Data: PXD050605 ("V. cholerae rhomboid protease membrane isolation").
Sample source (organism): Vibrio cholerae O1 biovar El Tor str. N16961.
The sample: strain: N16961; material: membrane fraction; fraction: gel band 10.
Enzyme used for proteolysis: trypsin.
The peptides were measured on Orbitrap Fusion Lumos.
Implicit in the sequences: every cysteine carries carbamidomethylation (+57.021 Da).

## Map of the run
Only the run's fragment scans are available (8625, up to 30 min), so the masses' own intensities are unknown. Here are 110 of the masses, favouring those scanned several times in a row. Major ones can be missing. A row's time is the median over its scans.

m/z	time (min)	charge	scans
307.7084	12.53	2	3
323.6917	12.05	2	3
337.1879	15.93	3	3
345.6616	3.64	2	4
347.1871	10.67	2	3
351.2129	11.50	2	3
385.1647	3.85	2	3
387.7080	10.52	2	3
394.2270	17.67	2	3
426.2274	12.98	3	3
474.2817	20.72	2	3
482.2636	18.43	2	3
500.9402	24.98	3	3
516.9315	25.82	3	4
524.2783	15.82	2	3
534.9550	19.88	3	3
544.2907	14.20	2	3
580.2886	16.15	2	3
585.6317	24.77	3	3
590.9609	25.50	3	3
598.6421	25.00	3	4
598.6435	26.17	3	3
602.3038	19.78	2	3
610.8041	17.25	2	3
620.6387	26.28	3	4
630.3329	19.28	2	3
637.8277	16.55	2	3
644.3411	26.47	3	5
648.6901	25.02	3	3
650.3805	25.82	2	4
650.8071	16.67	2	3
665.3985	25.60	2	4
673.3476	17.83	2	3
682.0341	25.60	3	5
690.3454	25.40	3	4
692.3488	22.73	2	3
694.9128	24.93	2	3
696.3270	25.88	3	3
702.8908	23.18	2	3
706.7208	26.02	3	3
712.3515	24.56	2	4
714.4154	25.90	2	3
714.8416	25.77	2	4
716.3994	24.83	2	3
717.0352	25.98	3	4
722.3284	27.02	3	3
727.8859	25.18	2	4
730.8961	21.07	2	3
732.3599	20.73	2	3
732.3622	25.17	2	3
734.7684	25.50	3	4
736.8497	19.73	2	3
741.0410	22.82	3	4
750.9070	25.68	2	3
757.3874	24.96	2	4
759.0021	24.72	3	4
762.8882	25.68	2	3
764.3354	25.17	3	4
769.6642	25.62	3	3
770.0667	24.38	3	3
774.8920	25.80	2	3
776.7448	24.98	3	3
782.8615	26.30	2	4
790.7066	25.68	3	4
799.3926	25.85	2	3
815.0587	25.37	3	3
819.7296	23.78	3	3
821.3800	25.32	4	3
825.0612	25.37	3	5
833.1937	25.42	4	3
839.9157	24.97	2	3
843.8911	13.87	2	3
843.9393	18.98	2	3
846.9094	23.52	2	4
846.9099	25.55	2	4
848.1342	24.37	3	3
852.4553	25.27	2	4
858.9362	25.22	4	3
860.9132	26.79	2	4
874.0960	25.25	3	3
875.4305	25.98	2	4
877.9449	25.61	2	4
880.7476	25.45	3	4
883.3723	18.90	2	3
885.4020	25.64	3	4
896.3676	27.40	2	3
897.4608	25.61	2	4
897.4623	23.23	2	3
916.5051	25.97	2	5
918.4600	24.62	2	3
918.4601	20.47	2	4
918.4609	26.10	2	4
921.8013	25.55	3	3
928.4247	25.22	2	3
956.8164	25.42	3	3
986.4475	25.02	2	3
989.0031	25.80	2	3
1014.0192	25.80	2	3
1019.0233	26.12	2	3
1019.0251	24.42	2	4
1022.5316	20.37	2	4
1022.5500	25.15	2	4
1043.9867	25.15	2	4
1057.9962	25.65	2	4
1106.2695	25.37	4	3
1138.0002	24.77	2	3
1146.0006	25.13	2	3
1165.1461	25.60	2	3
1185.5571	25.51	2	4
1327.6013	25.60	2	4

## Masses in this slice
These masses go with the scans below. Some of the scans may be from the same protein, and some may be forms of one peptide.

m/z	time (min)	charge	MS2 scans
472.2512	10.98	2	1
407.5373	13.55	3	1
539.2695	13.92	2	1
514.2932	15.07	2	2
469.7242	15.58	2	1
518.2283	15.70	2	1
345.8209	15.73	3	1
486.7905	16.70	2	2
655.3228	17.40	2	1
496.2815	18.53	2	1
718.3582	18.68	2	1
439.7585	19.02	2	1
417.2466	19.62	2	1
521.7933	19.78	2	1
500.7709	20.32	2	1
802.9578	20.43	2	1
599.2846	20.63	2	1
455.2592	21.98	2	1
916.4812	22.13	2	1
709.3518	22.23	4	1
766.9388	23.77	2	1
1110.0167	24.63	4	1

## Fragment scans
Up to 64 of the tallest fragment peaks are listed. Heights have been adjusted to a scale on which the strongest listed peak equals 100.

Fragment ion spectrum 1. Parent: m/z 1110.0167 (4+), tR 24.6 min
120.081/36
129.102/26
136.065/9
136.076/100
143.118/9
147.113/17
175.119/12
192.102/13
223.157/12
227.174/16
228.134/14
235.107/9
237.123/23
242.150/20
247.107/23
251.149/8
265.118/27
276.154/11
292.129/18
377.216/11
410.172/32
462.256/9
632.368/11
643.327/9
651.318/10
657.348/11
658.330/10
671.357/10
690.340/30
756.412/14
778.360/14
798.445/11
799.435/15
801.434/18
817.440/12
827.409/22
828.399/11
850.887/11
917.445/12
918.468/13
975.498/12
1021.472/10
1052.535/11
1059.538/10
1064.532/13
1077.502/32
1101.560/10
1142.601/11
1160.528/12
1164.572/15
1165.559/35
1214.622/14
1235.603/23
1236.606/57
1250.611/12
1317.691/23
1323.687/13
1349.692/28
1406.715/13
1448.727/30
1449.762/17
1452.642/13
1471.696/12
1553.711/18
Proposed sequence: unassigned

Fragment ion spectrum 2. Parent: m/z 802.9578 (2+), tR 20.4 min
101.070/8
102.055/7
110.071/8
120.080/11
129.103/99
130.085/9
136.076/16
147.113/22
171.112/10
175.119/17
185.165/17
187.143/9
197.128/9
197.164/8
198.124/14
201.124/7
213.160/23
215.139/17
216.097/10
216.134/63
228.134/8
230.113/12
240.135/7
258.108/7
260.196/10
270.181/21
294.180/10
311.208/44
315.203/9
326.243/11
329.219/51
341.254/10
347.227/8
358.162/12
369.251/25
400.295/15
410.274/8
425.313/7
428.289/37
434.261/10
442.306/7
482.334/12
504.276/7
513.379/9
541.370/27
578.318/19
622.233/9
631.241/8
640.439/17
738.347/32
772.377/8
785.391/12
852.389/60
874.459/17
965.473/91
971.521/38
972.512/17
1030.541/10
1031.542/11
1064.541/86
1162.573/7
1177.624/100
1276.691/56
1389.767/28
Proposed sequence: SKLVLVLNCGSSSLK
ID confidence: 99%
Source protein: Acetate kinase 1 (ackA1, Q9KT07)
Fragment assignments: {"y1": 147.113, "y2": 260.196, "y3": 347.227, "y4": 434.261, "y6": 578.318, "y7": 738.347, "y8": 852.389, "y9": 965.473, "y10": 1064.541, "y11": 1177.624, "y12": 1276.691, "y13": 1389.767, "b2": 216.134, "b3": 329.219, "b4": 428.289, "b5": 541.370, "b6": 640.439, "y1-18": 129.103, "y1-17": 130.085, "b2-18": 198.124, "b3-18": 311.208, "b4-18": 410.274, "a4": 400.295, "a5": 513.379, "LV-28 internal": 185.165, "SL internal": 201.124, "LV internal": 213.160, "LN internal": 228.134, "LVL internal": 326.243, "KLV internal": 341.254, "LVLV internal": 425.313}

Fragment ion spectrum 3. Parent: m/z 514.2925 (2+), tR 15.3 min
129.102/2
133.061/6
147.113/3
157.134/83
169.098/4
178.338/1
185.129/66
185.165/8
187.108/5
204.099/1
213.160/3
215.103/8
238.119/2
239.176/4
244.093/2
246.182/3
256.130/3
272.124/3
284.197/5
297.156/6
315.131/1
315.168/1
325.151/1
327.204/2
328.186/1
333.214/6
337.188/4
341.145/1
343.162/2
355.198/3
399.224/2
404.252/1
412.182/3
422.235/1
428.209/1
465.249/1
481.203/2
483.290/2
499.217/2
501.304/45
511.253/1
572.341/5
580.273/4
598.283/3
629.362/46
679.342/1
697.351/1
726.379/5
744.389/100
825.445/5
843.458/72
Proposed sequence: ALVDGAPASVK
ID confidence: 99%
Source protein: Large ribosomal subunit protein bL12 (rplL, Q9KV31)
Fragment assignments: {"y1": 147.113, "y2": 246.182, "y3": 333.214, "y4": 404.252, "y5": 501.304, "y6": 572.341, "y7": 629.362, "y8": 744.389, "y9": 843.458, "y9^2": 422.235, "b2": 185.129, "b3": 284.197, "b4": 399.224, "y1-18": 129.102, "y5-18": 483.290, "y8-18": 726.379, "y9-18": 825.445, "a2": 157.134, "AP internal": 169.098, "LV-28 internal": 185.165, "SV internal": 187.108, "LV internal": 213.160, "VD internal": 215.103, "PAS-18 internal": 238.119, "DGA internal": 244.093, "PAS internal": 256.130, "VDG internal": 272.124, "GAPA internal": 297.156, "LVD internal": 328.186, "DGAP internal": 341.145, "VDGA internal": 343.162, "PASV internal": 355.198}

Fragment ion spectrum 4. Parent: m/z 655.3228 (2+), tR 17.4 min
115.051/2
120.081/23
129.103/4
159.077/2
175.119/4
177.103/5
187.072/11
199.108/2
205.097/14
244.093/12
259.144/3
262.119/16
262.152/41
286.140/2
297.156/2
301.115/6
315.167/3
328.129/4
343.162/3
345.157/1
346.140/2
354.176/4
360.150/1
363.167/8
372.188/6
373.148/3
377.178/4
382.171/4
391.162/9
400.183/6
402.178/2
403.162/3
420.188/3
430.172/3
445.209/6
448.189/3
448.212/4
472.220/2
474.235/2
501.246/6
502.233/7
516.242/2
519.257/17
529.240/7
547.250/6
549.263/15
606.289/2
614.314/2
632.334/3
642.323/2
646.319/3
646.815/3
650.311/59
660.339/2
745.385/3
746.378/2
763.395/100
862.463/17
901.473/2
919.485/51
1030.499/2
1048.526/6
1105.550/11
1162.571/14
Proposed sequence: FGGEGVITTADSR
ID confidence: 99%
Source protein: Acetate kinase 1 (ackA1, Q9KT07)
Fragment assignments: {"y1": 175.119, "y2": 262.152, "y3": 377.178, "y4": 448.212, "y5": 549.263, "y6": 650.311, "y7": 763.395, "y8": 862.463, "y9": 919.485, "y10": 1048.526, "y11": 1105.550, "y12": 1162.571, "b2": 205.097, "b3": 262.119, "b4": 391.162, "b6": 547.250, "b7": 660.339, "y3-17": 360.150, "y7-18": 745.385, "y9-18": 901.473, "b4-18": 373.148, "b5-18": 430.172, "b6-18": 529.240, "b7-18": 642.323, "a2": 177.103, "a4": 363.167, "a6": 519.257, "prec-18^2": 646.319, "prec-17^2": 646.815, "GG internal": 115.051, "GE-28 internal": 159.077, "GE internal": 187.072, "GGE internal": 244.093, "EGV internal": 286.140, "GGEG internal": 301.115, "GEGV internal": 343.162, "imm(F)": 120.081}

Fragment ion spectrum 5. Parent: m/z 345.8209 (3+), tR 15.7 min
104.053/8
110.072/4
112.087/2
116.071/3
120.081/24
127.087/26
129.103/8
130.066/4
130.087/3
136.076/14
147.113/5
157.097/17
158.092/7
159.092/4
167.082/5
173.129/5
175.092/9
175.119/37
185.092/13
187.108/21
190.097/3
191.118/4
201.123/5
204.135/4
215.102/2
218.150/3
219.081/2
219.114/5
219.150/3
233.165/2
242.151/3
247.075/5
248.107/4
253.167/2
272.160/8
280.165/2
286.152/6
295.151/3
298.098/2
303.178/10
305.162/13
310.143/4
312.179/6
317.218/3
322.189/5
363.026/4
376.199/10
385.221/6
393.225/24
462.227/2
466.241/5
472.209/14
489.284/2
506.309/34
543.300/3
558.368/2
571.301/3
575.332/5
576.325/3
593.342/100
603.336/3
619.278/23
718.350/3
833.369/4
Proposed sequence: AMDVFCHR
ID confidence: 99%
Source protein: Acetate kinase 1 (ackA1, Q9KT07)
Fragment assignments: {"y1": 175.119, "y2": 312.179, "y3": 472.209, "y4": 619.278, "y4^2": 310.143, "y5": 718.350, "y6": 833.369, "y1-17": 158.092, "y2-17": 295.151, "a2": 175.092, "imm(M)": 104.053, "imm(H)": 110.072, "imm(R-17)": 112.087, "imm(F)": 120.081}

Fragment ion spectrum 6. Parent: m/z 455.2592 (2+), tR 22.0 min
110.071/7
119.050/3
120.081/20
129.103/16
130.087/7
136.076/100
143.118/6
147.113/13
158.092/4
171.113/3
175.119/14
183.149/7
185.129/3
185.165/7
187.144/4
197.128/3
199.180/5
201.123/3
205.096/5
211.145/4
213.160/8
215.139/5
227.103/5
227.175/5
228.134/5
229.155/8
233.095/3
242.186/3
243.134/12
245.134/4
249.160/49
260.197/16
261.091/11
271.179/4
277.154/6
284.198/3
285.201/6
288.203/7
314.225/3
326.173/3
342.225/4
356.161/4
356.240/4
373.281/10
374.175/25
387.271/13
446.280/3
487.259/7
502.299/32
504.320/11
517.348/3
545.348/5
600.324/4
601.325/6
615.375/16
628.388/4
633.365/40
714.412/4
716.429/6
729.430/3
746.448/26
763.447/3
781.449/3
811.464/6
Proposed sequence: YLEMLLK
ID confidence: 99%
Source protein: Type I restriction modification DNA specificity domain-containing protein (VC_1768, Q9KR75)
Fragment assignments: {"y1": 147.113, "y2": 260.197, "y3": 373.281, "y4": 504.320, "y5": 633.365, "y6": 746.448, "b2": 277.154, "y1-18": 129.103, "y1-17": 130.087, "y2-18": 242.186, "a2": 249.160, "LL-28 internal": 199.180, "LE-28 internal": 215.139, "LL internal": 227.175, "EM-28 internal": 233.095, "LE internal": 243.134, "ML internal": 245.134, "EM internal": 261.091, "LEM internal": 374.175, "LEML internal": 487.259, "imm(Y)": 136.076}

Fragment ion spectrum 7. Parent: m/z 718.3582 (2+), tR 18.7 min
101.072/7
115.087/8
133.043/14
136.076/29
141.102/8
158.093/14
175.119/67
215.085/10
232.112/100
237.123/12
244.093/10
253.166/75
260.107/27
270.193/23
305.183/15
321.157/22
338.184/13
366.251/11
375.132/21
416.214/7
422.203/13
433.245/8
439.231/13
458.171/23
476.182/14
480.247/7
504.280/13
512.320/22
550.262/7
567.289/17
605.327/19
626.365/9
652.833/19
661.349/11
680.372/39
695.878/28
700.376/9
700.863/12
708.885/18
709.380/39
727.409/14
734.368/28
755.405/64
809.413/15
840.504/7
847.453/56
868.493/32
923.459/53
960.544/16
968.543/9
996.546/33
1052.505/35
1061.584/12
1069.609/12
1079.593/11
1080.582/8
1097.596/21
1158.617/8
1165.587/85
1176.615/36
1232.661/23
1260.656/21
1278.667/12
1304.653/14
Proposed sequence: CVDTIIETAQTGK
ID confidence: 99%
Source protein: Nitrogen regulatory protein P-II (VC_2239, Q9KPX3)
Fragment assignments: {"y3": 305.183, "y4": 433.245, "y5": 504.280, "y6": 605.327, "y7": 734.368, "y8": 847.453, "y9": 960.544, "y10": 1061.584, "y11": 1176.615, "b2": 260.107, "b3": 375.132, "b4": 476.182, "y4-17": 416.214, "b4-18": 458.171, "a1": 133.043, "a2": 232.112, "imm(Q)": 101.072}

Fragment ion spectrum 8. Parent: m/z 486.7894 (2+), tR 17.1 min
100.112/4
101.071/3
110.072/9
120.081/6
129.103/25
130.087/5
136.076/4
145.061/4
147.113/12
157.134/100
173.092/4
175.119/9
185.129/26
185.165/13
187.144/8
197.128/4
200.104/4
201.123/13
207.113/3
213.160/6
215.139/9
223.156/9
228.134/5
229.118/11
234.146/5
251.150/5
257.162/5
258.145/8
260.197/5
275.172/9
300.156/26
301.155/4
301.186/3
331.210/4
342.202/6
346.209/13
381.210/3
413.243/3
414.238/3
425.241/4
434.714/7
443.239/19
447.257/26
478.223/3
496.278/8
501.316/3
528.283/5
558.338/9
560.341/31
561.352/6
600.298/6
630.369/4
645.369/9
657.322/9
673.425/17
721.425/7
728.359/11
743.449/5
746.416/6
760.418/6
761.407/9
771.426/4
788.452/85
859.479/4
Proposed sequence: AIDIITAQK
ID confidence: 99%
Source protein: N-acetyl-D-glucosamine kinase (nagK, Q9KRV2)
Fragment assignments: {"y1": 147.113, "y2": 275.172, "y3": 346.209, "y4": 447.257, "y5": 560.341, "y6": 673.425, "y7": 788.452, "b2": 185.129, "b3": 300.156, "b4": 413.243, "y1-18": 129.103, "y1-17": 130.087, "y2-18": 257.162, "y2-17": 258.145, "y7-17": 771.426, "a2": 157.134, "TA internal": 173.092, "IT-28 internal": 187.144, "IT-18 internal": 197.128, "AQ internal": 200.104, "ID-28 internal": 201.123, "IT internal": 215.139, "ID internal": 229.118, "IDI internal": 342.202, "ITAQ internal": 414.238, "imm(Q)": 101.071}

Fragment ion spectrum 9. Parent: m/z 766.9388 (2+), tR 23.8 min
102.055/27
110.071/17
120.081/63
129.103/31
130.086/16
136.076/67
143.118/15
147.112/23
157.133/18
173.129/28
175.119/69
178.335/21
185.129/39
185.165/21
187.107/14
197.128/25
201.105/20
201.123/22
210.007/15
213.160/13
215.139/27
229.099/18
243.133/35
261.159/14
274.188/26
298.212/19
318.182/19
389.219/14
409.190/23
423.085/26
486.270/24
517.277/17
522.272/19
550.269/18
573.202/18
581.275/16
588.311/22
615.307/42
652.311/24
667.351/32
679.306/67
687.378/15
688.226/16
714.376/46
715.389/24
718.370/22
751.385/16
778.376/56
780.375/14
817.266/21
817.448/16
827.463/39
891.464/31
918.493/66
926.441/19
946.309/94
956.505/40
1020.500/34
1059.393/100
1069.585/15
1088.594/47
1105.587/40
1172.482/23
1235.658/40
Proposed sequence: LAIFGITVDSAANLK
ID confidence: 99%
Source protein: Acetate kinase 1 (ackA1, Q9KT07)
Fragment assignments: {"y1": 147.112, "y7": 718.370, "y8": 817.448, "y9": 918.493, "y12": 1235.658, "b2": 185.129, "b3": 298.212, "b11": 1088.594, "y1-18": 129.103, "y1-17": 130.086, "a2": 157.133, "imm(F)": 120.081}

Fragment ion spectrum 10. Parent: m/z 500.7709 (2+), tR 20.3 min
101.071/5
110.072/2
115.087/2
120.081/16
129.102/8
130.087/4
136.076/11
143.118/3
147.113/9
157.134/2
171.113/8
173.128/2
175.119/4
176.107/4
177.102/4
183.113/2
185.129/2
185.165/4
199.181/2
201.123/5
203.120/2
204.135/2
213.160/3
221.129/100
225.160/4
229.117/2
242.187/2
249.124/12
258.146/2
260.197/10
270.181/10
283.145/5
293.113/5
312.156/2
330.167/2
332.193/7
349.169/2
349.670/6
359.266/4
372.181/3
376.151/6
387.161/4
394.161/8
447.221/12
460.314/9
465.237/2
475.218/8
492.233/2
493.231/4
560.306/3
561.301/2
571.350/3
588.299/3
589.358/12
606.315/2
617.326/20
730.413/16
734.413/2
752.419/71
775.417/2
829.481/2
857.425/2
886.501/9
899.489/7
Proposed sequence: TFYETVLK
ID confidence: 99%
Source protein: VOC domain-containing protein (VC_A0645, Q9KLU6)
Fragment assignments: {"y1": 147.113, "y2": 260.197, "y3": 359.266, "y4": 460.314, "y5": 589.358, "y6": 752.419, "y7": 899.489, "b2": 249.124, "y1-18": 129.102, "y1-17": 130.087, "y2-18": 242.187, "y5-18": 571.350, "y6-18": 734.413, "a2": 221.129, "TV-28 internal": 173.128, "TV-18 internal": 183.113, "VL-28 internal": 185.165, "TV internal": 201.123, "VL internal": 213.160, "YE internal": 293.113, "ETV-18 internal": 312.156, "ETV internal": 330.167, "YET-18 internal": 376.151, "YET internal": 394.161, "YETV internal": 493.231, "imm(F)": 120.081, "imm(Y)": 136.076}

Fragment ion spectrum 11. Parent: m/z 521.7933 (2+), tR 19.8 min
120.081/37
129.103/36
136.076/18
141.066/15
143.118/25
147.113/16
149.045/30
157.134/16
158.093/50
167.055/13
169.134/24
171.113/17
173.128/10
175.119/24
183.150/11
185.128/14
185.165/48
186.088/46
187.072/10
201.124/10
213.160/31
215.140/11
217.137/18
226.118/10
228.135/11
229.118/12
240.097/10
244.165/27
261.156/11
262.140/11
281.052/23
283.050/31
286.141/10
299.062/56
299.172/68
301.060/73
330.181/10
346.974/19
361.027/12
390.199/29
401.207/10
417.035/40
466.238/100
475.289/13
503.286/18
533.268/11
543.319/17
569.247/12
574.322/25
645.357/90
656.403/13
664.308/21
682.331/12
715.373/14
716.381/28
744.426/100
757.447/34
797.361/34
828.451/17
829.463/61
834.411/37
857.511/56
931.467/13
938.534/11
Proposed sequence: ADVTLADIPK
ID confidence: 90%
Source protein: AsmA protein (VC_1039, Q9KT66)
Fragment assignments: {"y1": 147.113, "y2": 244.165, "y5": 543.319, "y6": 656.403, "y7": 757.447, "b2": 187.072, "b3": 286.141, "y1-18": 129.103}
Another precursor seems to contribute: NALVAALGADK, charge 2, m/z 521.80; its peaks: b2 186.088, y2 262.140, b3 299.172, y4 390.199, y5 503.286, y6 574.322, y7 645.357, y8 744.426, y9 857.511

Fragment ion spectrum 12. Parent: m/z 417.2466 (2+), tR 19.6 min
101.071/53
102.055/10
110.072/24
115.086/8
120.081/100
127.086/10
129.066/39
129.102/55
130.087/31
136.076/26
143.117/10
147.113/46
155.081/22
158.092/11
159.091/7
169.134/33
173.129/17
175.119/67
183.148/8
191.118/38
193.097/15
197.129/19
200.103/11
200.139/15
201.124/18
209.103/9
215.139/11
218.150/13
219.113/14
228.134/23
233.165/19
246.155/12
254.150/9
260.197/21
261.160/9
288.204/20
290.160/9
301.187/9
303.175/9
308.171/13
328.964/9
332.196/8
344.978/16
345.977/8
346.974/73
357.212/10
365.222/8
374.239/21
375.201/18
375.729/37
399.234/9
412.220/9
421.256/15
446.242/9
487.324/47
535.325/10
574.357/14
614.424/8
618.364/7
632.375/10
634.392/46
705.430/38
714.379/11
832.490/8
Proposed sequence: GAAFLNIK
ID confidence: 95%
Source protein: N-acetyl-D-glucosamine kinase (nagK, Q9KRV2)
Fragment assignments: {"y1": 147.113, "y2": 260.197, "y3": 374.239, "y4": 487.324, "y5": 634.392, "y6": 705.430, "b2": 129.066, "b3": 200.103, "y1-18": 129.102, "y1-17": 130.087, "y3-17": 357.212, "a2": 101.071, "AFL internal": 332.196, "FLN internal": 375.201, "AFLN internal": 446.242, "imm(F)": 120.081}

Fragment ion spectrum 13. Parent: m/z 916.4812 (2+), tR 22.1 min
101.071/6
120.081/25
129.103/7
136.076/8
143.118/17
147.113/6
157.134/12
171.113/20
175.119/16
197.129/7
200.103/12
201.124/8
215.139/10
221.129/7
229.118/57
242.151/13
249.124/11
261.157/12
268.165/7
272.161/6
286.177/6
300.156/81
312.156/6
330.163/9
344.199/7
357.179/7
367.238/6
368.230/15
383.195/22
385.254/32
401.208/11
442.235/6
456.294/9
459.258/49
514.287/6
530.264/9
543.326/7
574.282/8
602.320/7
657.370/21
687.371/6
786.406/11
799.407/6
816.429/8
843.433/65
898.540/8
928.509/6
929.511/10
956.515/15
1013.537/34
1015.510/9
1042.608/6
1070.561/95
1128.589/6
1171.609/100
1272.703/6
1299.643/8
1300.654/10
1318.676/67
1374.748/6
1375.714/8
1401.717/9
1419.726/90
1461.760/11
Proposed sequence: LDAITFTGGIGENSAPIR
ID confidence: 99%
Source protein: Acetate kinase 1 (ackA1, Q9KT07)
Fragment assignments: {"y1": 175.119, "y3": 385.254, "y4": 456.294, "y5": 543.326, "y6": 657.370, "y7": 786.406, "y8": 843.433, "y9": 956.515, "y10": 1013.537, "y11": 1070.561, "y12": 1171.609, "y13": 1318.676, "y14": 1419.726, "b2": 229.118, "b3": 300.156, "b5": 514.287, "y3-17": 368.230, "y14-18": 1401.717, "a2": 201.124, "a3": 272.161, "IT-18 internal": 197.129, "IT internal": 215.139, "TF-28 internal": 221.129, "TF internal": 249.124, "AIT-18 internal": 268.165, "AIT internal": 286.177, "GIGE internal": 357.179, "imm(F)": 120.081}
Another precursor seems to contribute: GLAQSTTEILQLDPTNK, charge 2, m/z 914.98; its peaks: y1 147.113, b2 171.113, b3 242.151, y2 261.157, y4 459.258, y5 574.282, y6 687.371, y8 928.509

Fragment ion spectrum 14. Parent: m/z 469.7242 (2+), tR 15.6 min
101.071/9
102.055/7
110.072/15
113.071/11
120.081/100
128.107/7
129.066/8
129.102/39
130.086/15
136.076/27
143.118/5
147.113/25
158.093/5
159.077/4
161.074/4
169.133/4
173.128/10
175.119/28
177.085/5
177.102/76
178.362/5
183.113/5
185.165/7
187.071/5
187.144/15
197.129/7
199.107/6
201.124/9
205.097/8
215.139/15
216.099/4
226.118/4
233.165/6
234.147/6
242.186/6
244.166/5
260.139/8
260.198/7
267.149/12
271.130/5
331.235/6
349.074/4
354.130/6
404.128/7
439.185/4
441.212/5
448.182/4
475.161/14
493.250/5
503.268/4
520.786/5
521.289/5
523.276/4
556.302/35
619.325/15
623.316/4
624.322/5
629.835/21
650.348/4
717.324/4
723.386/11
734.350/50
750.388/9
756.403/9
Proposed sequence: GFDCQALK
ID confidence: 99%
Source protein: Response regulator (VC_A1086, Q9KKL7)
Fragment assignments: {"y1": 147.113, "y2": 260.198, "y3": 331.235, "y5": 619.325, "y6": 734.350, "y7^2": 441.212, "b2": 205.097, "y1-18": 129.102, "y1-17": 130.086, "y2-18": 242.186, "y6-17": 717.324, "a2": 177.102, "DCQA internal": 475.161, "imm(Q)": 101.071, "imm(F)": 120.081}

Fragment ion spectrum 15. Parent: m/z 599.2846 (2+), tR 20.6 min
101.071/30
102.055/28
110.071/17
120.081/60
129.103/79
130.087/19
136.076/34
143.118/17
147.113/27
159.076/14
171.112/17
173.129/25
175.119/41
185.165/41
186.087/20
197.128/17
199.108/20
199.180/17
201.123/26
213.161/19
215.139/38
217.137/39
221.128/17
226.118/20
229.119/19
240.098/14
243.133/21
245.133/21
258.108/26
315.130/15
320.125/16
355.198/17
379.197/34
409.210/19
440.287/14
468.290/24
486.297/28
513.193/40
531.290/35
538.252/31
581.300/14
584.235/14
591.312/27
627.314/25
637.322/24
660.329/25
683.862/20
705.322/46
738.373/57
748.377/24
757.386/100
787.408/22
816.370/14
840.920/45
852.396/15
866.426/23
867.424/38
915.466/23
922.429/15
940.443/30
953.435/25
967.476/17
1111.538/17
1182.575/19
Proposed sequence: MLTFPSNMEK
ID confidence: 99%
Source protein: VOC domain-containing protein (VC_A0645, Q9KLU6)
Fragment assignments: {"y1": 147.113, "y6": 705.322, "y7": 852.396, "y8": 953.435, "b2": 245.133, "b8": 922.429, "y1-18": 129.103, "y1-17": 130.087, "a2": 217.137, "imm(E)": 102.055, "imm(F)": 120.081}

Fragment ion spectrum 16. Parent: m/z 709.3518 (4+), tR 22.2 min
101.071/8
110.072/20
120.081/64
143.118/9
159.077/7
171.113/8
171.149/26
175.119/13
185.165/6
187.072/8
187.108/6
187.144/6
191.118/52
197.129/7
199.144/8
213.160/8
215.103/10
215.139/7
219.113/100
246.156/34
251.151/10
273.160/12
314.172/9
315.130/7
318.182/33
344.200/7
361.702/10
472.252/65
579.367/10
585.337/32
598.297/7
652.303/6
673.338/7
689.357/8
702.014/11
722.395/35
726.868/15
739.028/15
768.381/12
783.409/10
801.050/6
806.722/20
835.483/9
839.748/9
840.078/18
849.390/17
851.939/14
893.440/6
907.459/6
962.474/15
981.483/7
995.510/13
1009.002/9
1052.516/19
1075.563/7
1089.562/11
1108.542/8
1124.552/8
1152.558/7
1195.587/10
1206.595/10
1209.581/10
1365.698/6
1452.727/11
Proposed sequence: FAVVDAQSGEQHLSGLAECLHLPEAR
ID confidence: 99%
Source protein: Acetate kinase 1 (ackA1, Q9KT07)
Fragment assignments: {"y1": 175.119, "y2": 246.156, "y4": 472.252, "y5": 585.337, "y6": 722.395, "y6^2": 361.702, "y7": 835.483, "y8": 995.510, "y9": 1124.552, "y10": 1195.587, "y10^2": 598.297, "y12": 1365.698, "y13": 1452.727, "y13^2": 726.868, "y14^2": 783.409, "y15^2": 851.939, "y18^2": 1009.002, "y19^2": 1052.516, "y19^3": 702.014, "y21^3": 768.381, "y22^2": 1209.581, "y22^3": 806.722, "y23^3": 839.748, "b2": 219.113, "b3": 318.182, "y16-17^2": 907.459, "a2": 191.118, "AV-28 internal": 143.118, "DA-28 internal": 159.077, "AV internal": 171.113, "VV-28 internal": 171.149, "DA internal": 187.072, "VD-28 internal": 187.108, "VV internal": 199.144, "VD internal": 215.103, "HL internal": 251.151, "VVD internal": 314.172, "DAQ internal": 315.130, "imm(Q)": 101.071, "imm(H)": 110.072, "imm(F)": 120.081, "y23^3 iso1": 840.078}
Another precursor seems to contribute: LVMLLCGTENIR, charge 2, m/z 709.88; its peaks: b2 213.160, b3 344.200, y6 689.357, y7 849.390, y8 962.474, y9 1075.563, y10 1206.595

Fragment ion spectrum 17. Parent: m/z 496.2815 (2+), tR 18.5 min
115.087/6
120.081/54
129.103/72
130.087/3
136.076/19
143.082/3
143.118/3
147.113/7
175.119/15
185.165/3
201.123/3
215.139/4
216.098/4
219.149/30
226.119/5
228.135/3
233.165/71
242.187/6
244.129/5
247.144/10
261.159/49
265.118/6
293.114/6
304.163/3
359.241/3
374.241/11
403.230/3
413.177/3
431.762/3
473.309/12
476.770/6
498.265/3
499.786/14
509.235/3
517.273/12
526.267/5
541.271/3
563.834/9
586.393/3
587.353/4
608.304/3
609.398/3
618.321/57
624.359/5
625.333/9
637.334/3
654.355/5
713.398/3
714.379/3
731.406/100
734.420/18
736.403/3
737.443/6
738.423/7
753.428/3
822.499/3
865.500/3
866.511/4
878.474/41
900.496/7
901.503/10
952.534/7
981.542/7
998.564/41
Proposed sequence: IFITNVER
ID confidence: 99%
Source protein: Nitrogen regulatory protein P-II (VC_2239, Q9KPX3)
Fragment assignments: {"y1": 175.119, "y2": 304.163, "y3": 403.230, "y4": 517.273, "y5": 618.321, "y6": 731.406, "y7": 878.474, "b2": 261.159, "b3": 374.241, "y6-18": 713.398, "y6-17": 714.379, "a2": 233.165, "IT internal": 215.139, "TN internal": 216.098, "imm(F)": 120.081}
Another precursor seems to contribute: AAYEVSQLQHAIR, charge 3, m/z 495.93; its peaks: b2 143.082, y3 359.241, y5 624.359, y6 737.443, y7 865.500, y8 952.534

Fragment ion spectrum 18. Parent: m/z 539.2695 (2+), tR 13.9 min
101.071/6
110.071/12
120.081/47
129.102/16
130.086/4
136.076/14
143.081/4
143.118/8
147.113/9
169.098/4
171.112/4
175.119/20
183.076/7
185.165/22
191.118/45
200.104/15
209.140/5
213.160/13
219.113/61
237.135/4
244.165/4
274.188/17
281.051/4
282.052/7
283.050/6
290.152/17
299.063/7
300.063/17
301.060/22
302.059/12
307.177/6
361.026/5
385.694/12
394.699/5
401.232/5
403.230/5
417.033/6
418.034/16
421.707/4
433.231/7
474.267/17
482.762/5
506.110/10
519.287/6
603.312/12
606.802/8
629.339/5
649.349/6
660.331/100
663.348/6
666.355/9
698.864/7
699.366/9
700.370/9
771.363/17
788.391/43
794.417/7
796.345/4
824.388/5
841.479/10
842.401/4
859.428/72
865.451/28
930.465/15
Proposed sequence: FAAQGEAEVR
ID confidence: 99%
Source protein: AsmA protein (VC_1039, Q9KT66)
Fragment assignments: {"y1": 175.119, "y2": 274.188, "y3": 403.230, "y4": 474.267, "y5": 603.312, "y6": 660.331, "y7": 788.391, "y7^2": 394.699, "y8": 859.428, "y9": 930.465, "b2": 219.113, "b3": 290.152, "y7-17": 771.363, "y7-18^2": 385.694, "y8-17": 842.401, "y8-17^2": 421.707, "a2": 191.118, "AA internal": 143.081, "AQ internal": 200.104, "imm(Q)": 101.071, "imm(F)": 120.081}

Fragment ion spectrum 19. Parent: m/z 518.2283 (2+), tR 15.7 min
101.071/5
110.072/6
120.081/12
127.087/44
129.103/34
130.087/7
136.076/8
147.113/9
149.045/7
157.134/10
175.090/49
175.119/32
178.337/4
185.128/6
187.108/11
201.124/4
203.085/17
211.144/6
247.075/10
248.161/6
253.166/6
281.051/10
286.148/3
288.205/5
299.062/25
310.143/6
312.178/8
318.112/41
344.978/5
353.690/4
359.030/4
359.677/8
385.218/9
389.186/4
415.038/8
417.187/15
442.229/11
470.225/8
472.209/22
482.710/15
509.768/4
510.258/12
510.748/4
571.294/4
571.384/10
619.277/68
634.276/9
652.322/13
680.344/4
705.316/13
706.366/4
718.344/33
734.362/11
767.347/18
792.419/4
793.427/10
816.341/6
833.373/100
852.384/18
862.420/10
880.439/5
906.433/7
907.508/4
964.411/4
The same neutral mass as scan 5, at another charge and at about the same time. Shared peaks include that scan's y1, y2, y3, y4, y4^2, y5 and y6.
Proposed sequence: AMDVFCHR
ID confidence: 99%
Source protein: Acetate kinase 1 (ackA1, Q9KT07)
Fragment assignments: {"y1": 175.119, "y2": 312.178, "y3": 472.209, "y4": 619.277, "y4^2": 310.143, "y5": 718.344, "y5^2": 359.677, "y6": 833.373, "y7": 964.411, "y7^2": 482.710, "b2": 203.085, "b3": 318.112, "y6-17": 816.341, "a2": 175.090, "MD internal": 247.075, "imm(H)": 110.072, "imm(F)": 120.081}
Another precursor seems to contribute: IRDWYQR, charge 2, m/z 518.77; its peaks: b3 385.218, y4 652.322, b5 734.362, y5 767.347, b6 862.420

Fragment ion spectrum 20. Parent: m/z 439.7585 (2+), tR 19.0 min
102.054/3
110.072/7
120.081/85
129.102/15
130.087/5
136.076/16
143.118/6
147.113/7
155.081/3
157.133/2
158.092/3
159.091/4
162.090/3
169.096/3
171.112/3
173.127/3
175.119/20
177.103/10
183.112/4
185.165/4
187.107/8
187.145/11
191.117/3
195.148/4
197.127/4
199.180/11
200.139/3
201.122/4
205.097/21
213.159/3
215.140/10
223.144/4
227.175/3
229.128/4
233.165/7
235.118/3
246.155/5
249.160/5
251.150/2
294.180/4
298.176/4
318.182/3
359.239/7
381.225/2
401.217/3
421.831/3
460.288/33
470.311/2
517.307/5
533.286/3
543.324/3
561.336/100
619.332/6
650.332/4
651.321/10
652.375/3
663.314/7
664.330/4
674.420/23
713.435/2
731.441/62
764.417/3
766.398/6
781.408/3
Proposed sequence: FGITTIAR
ID confidence: 99%
Source protein: Sulfur carrier protein FdhD (fdhD, Q9KRW5)
Fragment assignments: {"y1": 175.119, "y2": 246.155, "y3": 359.239, "y4": 460.288, "y5": 561.336, "y6": 674.420, "y7": 731.441, "b2": 205.097, "b3": 318.182, "y1-17": 158.092, "y2-17": 229.128, "y5-18": 543.324, "y7-18": 713.435, "b4-18": 401.217, "a2": 177.103, "GI-28 internal": 143.118, "GI internal": 171.112, "IT-28 internal": 187.145, "IT-18 internal": 197.127, "IT internal": 215.140, "imm(F)": 120.081}

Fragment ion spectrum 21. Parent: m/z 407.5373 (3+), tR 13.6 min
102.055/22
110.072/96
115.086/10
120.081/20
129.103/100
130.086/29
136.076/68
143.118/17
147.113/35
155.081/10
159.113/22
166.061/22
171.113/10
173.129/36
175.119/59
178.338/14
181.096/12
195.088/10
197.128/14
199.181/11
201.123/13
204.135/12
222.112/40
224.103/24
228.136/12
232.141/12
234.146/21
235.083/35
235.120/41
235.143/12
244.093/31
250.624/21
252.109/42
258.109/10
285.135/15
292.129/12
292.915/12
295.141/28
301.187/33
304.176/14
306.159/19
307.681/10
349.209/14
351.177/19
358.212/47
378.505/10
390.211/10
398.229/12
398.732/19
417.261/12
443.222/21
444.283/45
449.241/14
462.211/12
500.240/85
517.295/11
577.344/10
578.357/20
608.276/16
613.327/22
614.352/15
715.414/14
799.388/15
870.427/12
Proposed sequence: NHVAGEIGHMR
ID confidence: 99%
Source protein: N-acetyl-D-glucosamine kinase (nagK, Q9KRV2)
Fragment assignments: {"y1": 175.119, "y2": 306.159, "y3": 443.222, "y3^2": 222.112, "y4": 500.240, "y4^2": 250.624, "y5": 613.327, "y7": 799.388, "y8": 870.427, "b2": 252.109, "b3": 351.177, "b6": 608.276, "b2-17": 235.083, "b5-17": 462.211, "VAG internal": 228.136, "AGE internal": 258.109, "imm(E)": 102.055, "imm(H)": 110.072}

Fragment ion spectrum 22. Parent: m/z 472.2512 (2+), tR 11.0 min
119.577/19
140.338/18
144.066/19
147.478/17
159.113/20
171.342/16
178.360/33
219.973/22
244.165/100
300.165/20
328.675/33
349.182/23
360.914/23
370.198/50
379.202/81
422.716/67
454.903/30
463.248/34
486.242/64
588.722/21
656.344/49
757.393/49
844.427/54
Proposed sequence: VSTGLHSSR
ID confidence: 99%
Source protein: Type I restriction modification DNA specificity domain-containing protein (VC_1768, Q9KR75)
Fragment assignments: {"y3": 349.182, "y4": 486.242, "y5^2": 300.165, "y6": 656.344, "y6^2": 328.675, "y7": 757.393, "y7^2": 379.202, "y8": 844.427, "y8^2": 422.716, "y7-18^2": 370.198, "a2": 159.113, "prec-18^2": 463.248}

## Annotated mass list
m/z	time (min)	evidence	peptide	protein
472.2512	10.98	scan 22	VSTGLHSSR	Type I restriction modification DNA specificity domain-containing protein (Q9KR75)
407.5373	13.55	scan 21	NHVAGEIGHMR	nagK
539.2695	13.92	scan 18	FAAQGEAEVR	AsmA protein (Q9KT66)
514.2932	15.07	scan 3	ALVDGAPASVK	rplL
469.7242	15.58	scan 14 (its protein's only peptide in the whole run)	GFDCQALK	Response regulator (Q9KKL7) (rests on one peptide)
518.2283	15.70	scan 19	AMDVFCHR	ackA1
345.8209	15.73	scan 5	AMDVFCHR	ackA1
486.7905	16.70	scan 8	AIDIITAQK	nagK
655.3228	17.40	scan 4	FGGEGVITTADSR	ackA1
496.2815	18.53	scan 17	IFITNVER	Nitrogen regulatory protein P-II (Q9KPX3)
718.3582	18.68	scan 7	CVDTIIETAQTGK	Nitrogen regulatory protein P-II (Q9KPX3)
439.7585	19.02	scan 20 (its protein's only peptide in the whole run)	FGITTIAR	fdhD (rests on one peptide)
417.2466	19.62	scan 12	GAAFLNIK	nagK
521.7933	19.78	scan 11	ADVTLADIPK	AsmA protein (Q9KT66)
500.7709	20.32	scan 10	TFYETVLK	VOC domain-containing protein (Q9KLU6)
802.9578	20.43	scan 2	SKLVLVLNCGSSSLK	ackA1
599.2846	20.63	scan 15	MLTFPSNMEK	VOC domain-containing protein (Q9KLU6)
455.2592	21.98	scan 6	YLEMLLK	Type I restriction modification DNA specificity domain-containing protein (Q9KR75)
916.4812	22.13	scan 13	LDAITFTGGIGENSAPIR	ackA1
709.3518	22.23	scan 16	FAVVDAQSGEQHLSGLAECLHLPEAR	ackA1
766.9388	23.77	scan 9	LAIFGITVDSAANLK	ackA1
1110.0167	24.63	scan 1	unknown	-

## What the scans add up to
- Scans 2, 4, 5, 9, 13, 16 and 19: 6 peptides of Acetate kinase 1 (ackA1, Q9KT07). These scans cover residues 2-42, 298-305, 321-338, 345-359 and 362-374 of its 398 residues.
- Scans 6 and 22: 2 peptides of Type I restriction modification DNA specificity domain-containing protein (VC_1768, Q9KR75). These scans cover residues 366-372 and 383-391 of its 462 residues.
- Scans 7 and 17: 2 peptides of Nitrogen regulatory protein P-II (VC_2239, Q9KPX3). These scans cover residues 75-87 and 93-100 of its 114 residues.
- Scans 8, 12 and 21: 3 peptides of N-acetyl-D-glucosamine kinase (nagK, Q9KRV2). These scans cover residues 149-159, 208-216 and 295-302 of its 302 residues.
- Scans 10 and 15: 2 peptides of VOC domain-containing protein (VC_A0645, Q9KLU6). These scans cover residues 21-28 and 44-53 of its 126 residues.
- Scans 11 and 18: 2 peptides of AsmA protein (VC_1039, Q9KT66). These scans cover residues 217-226 and 356-365 of its 703 residues.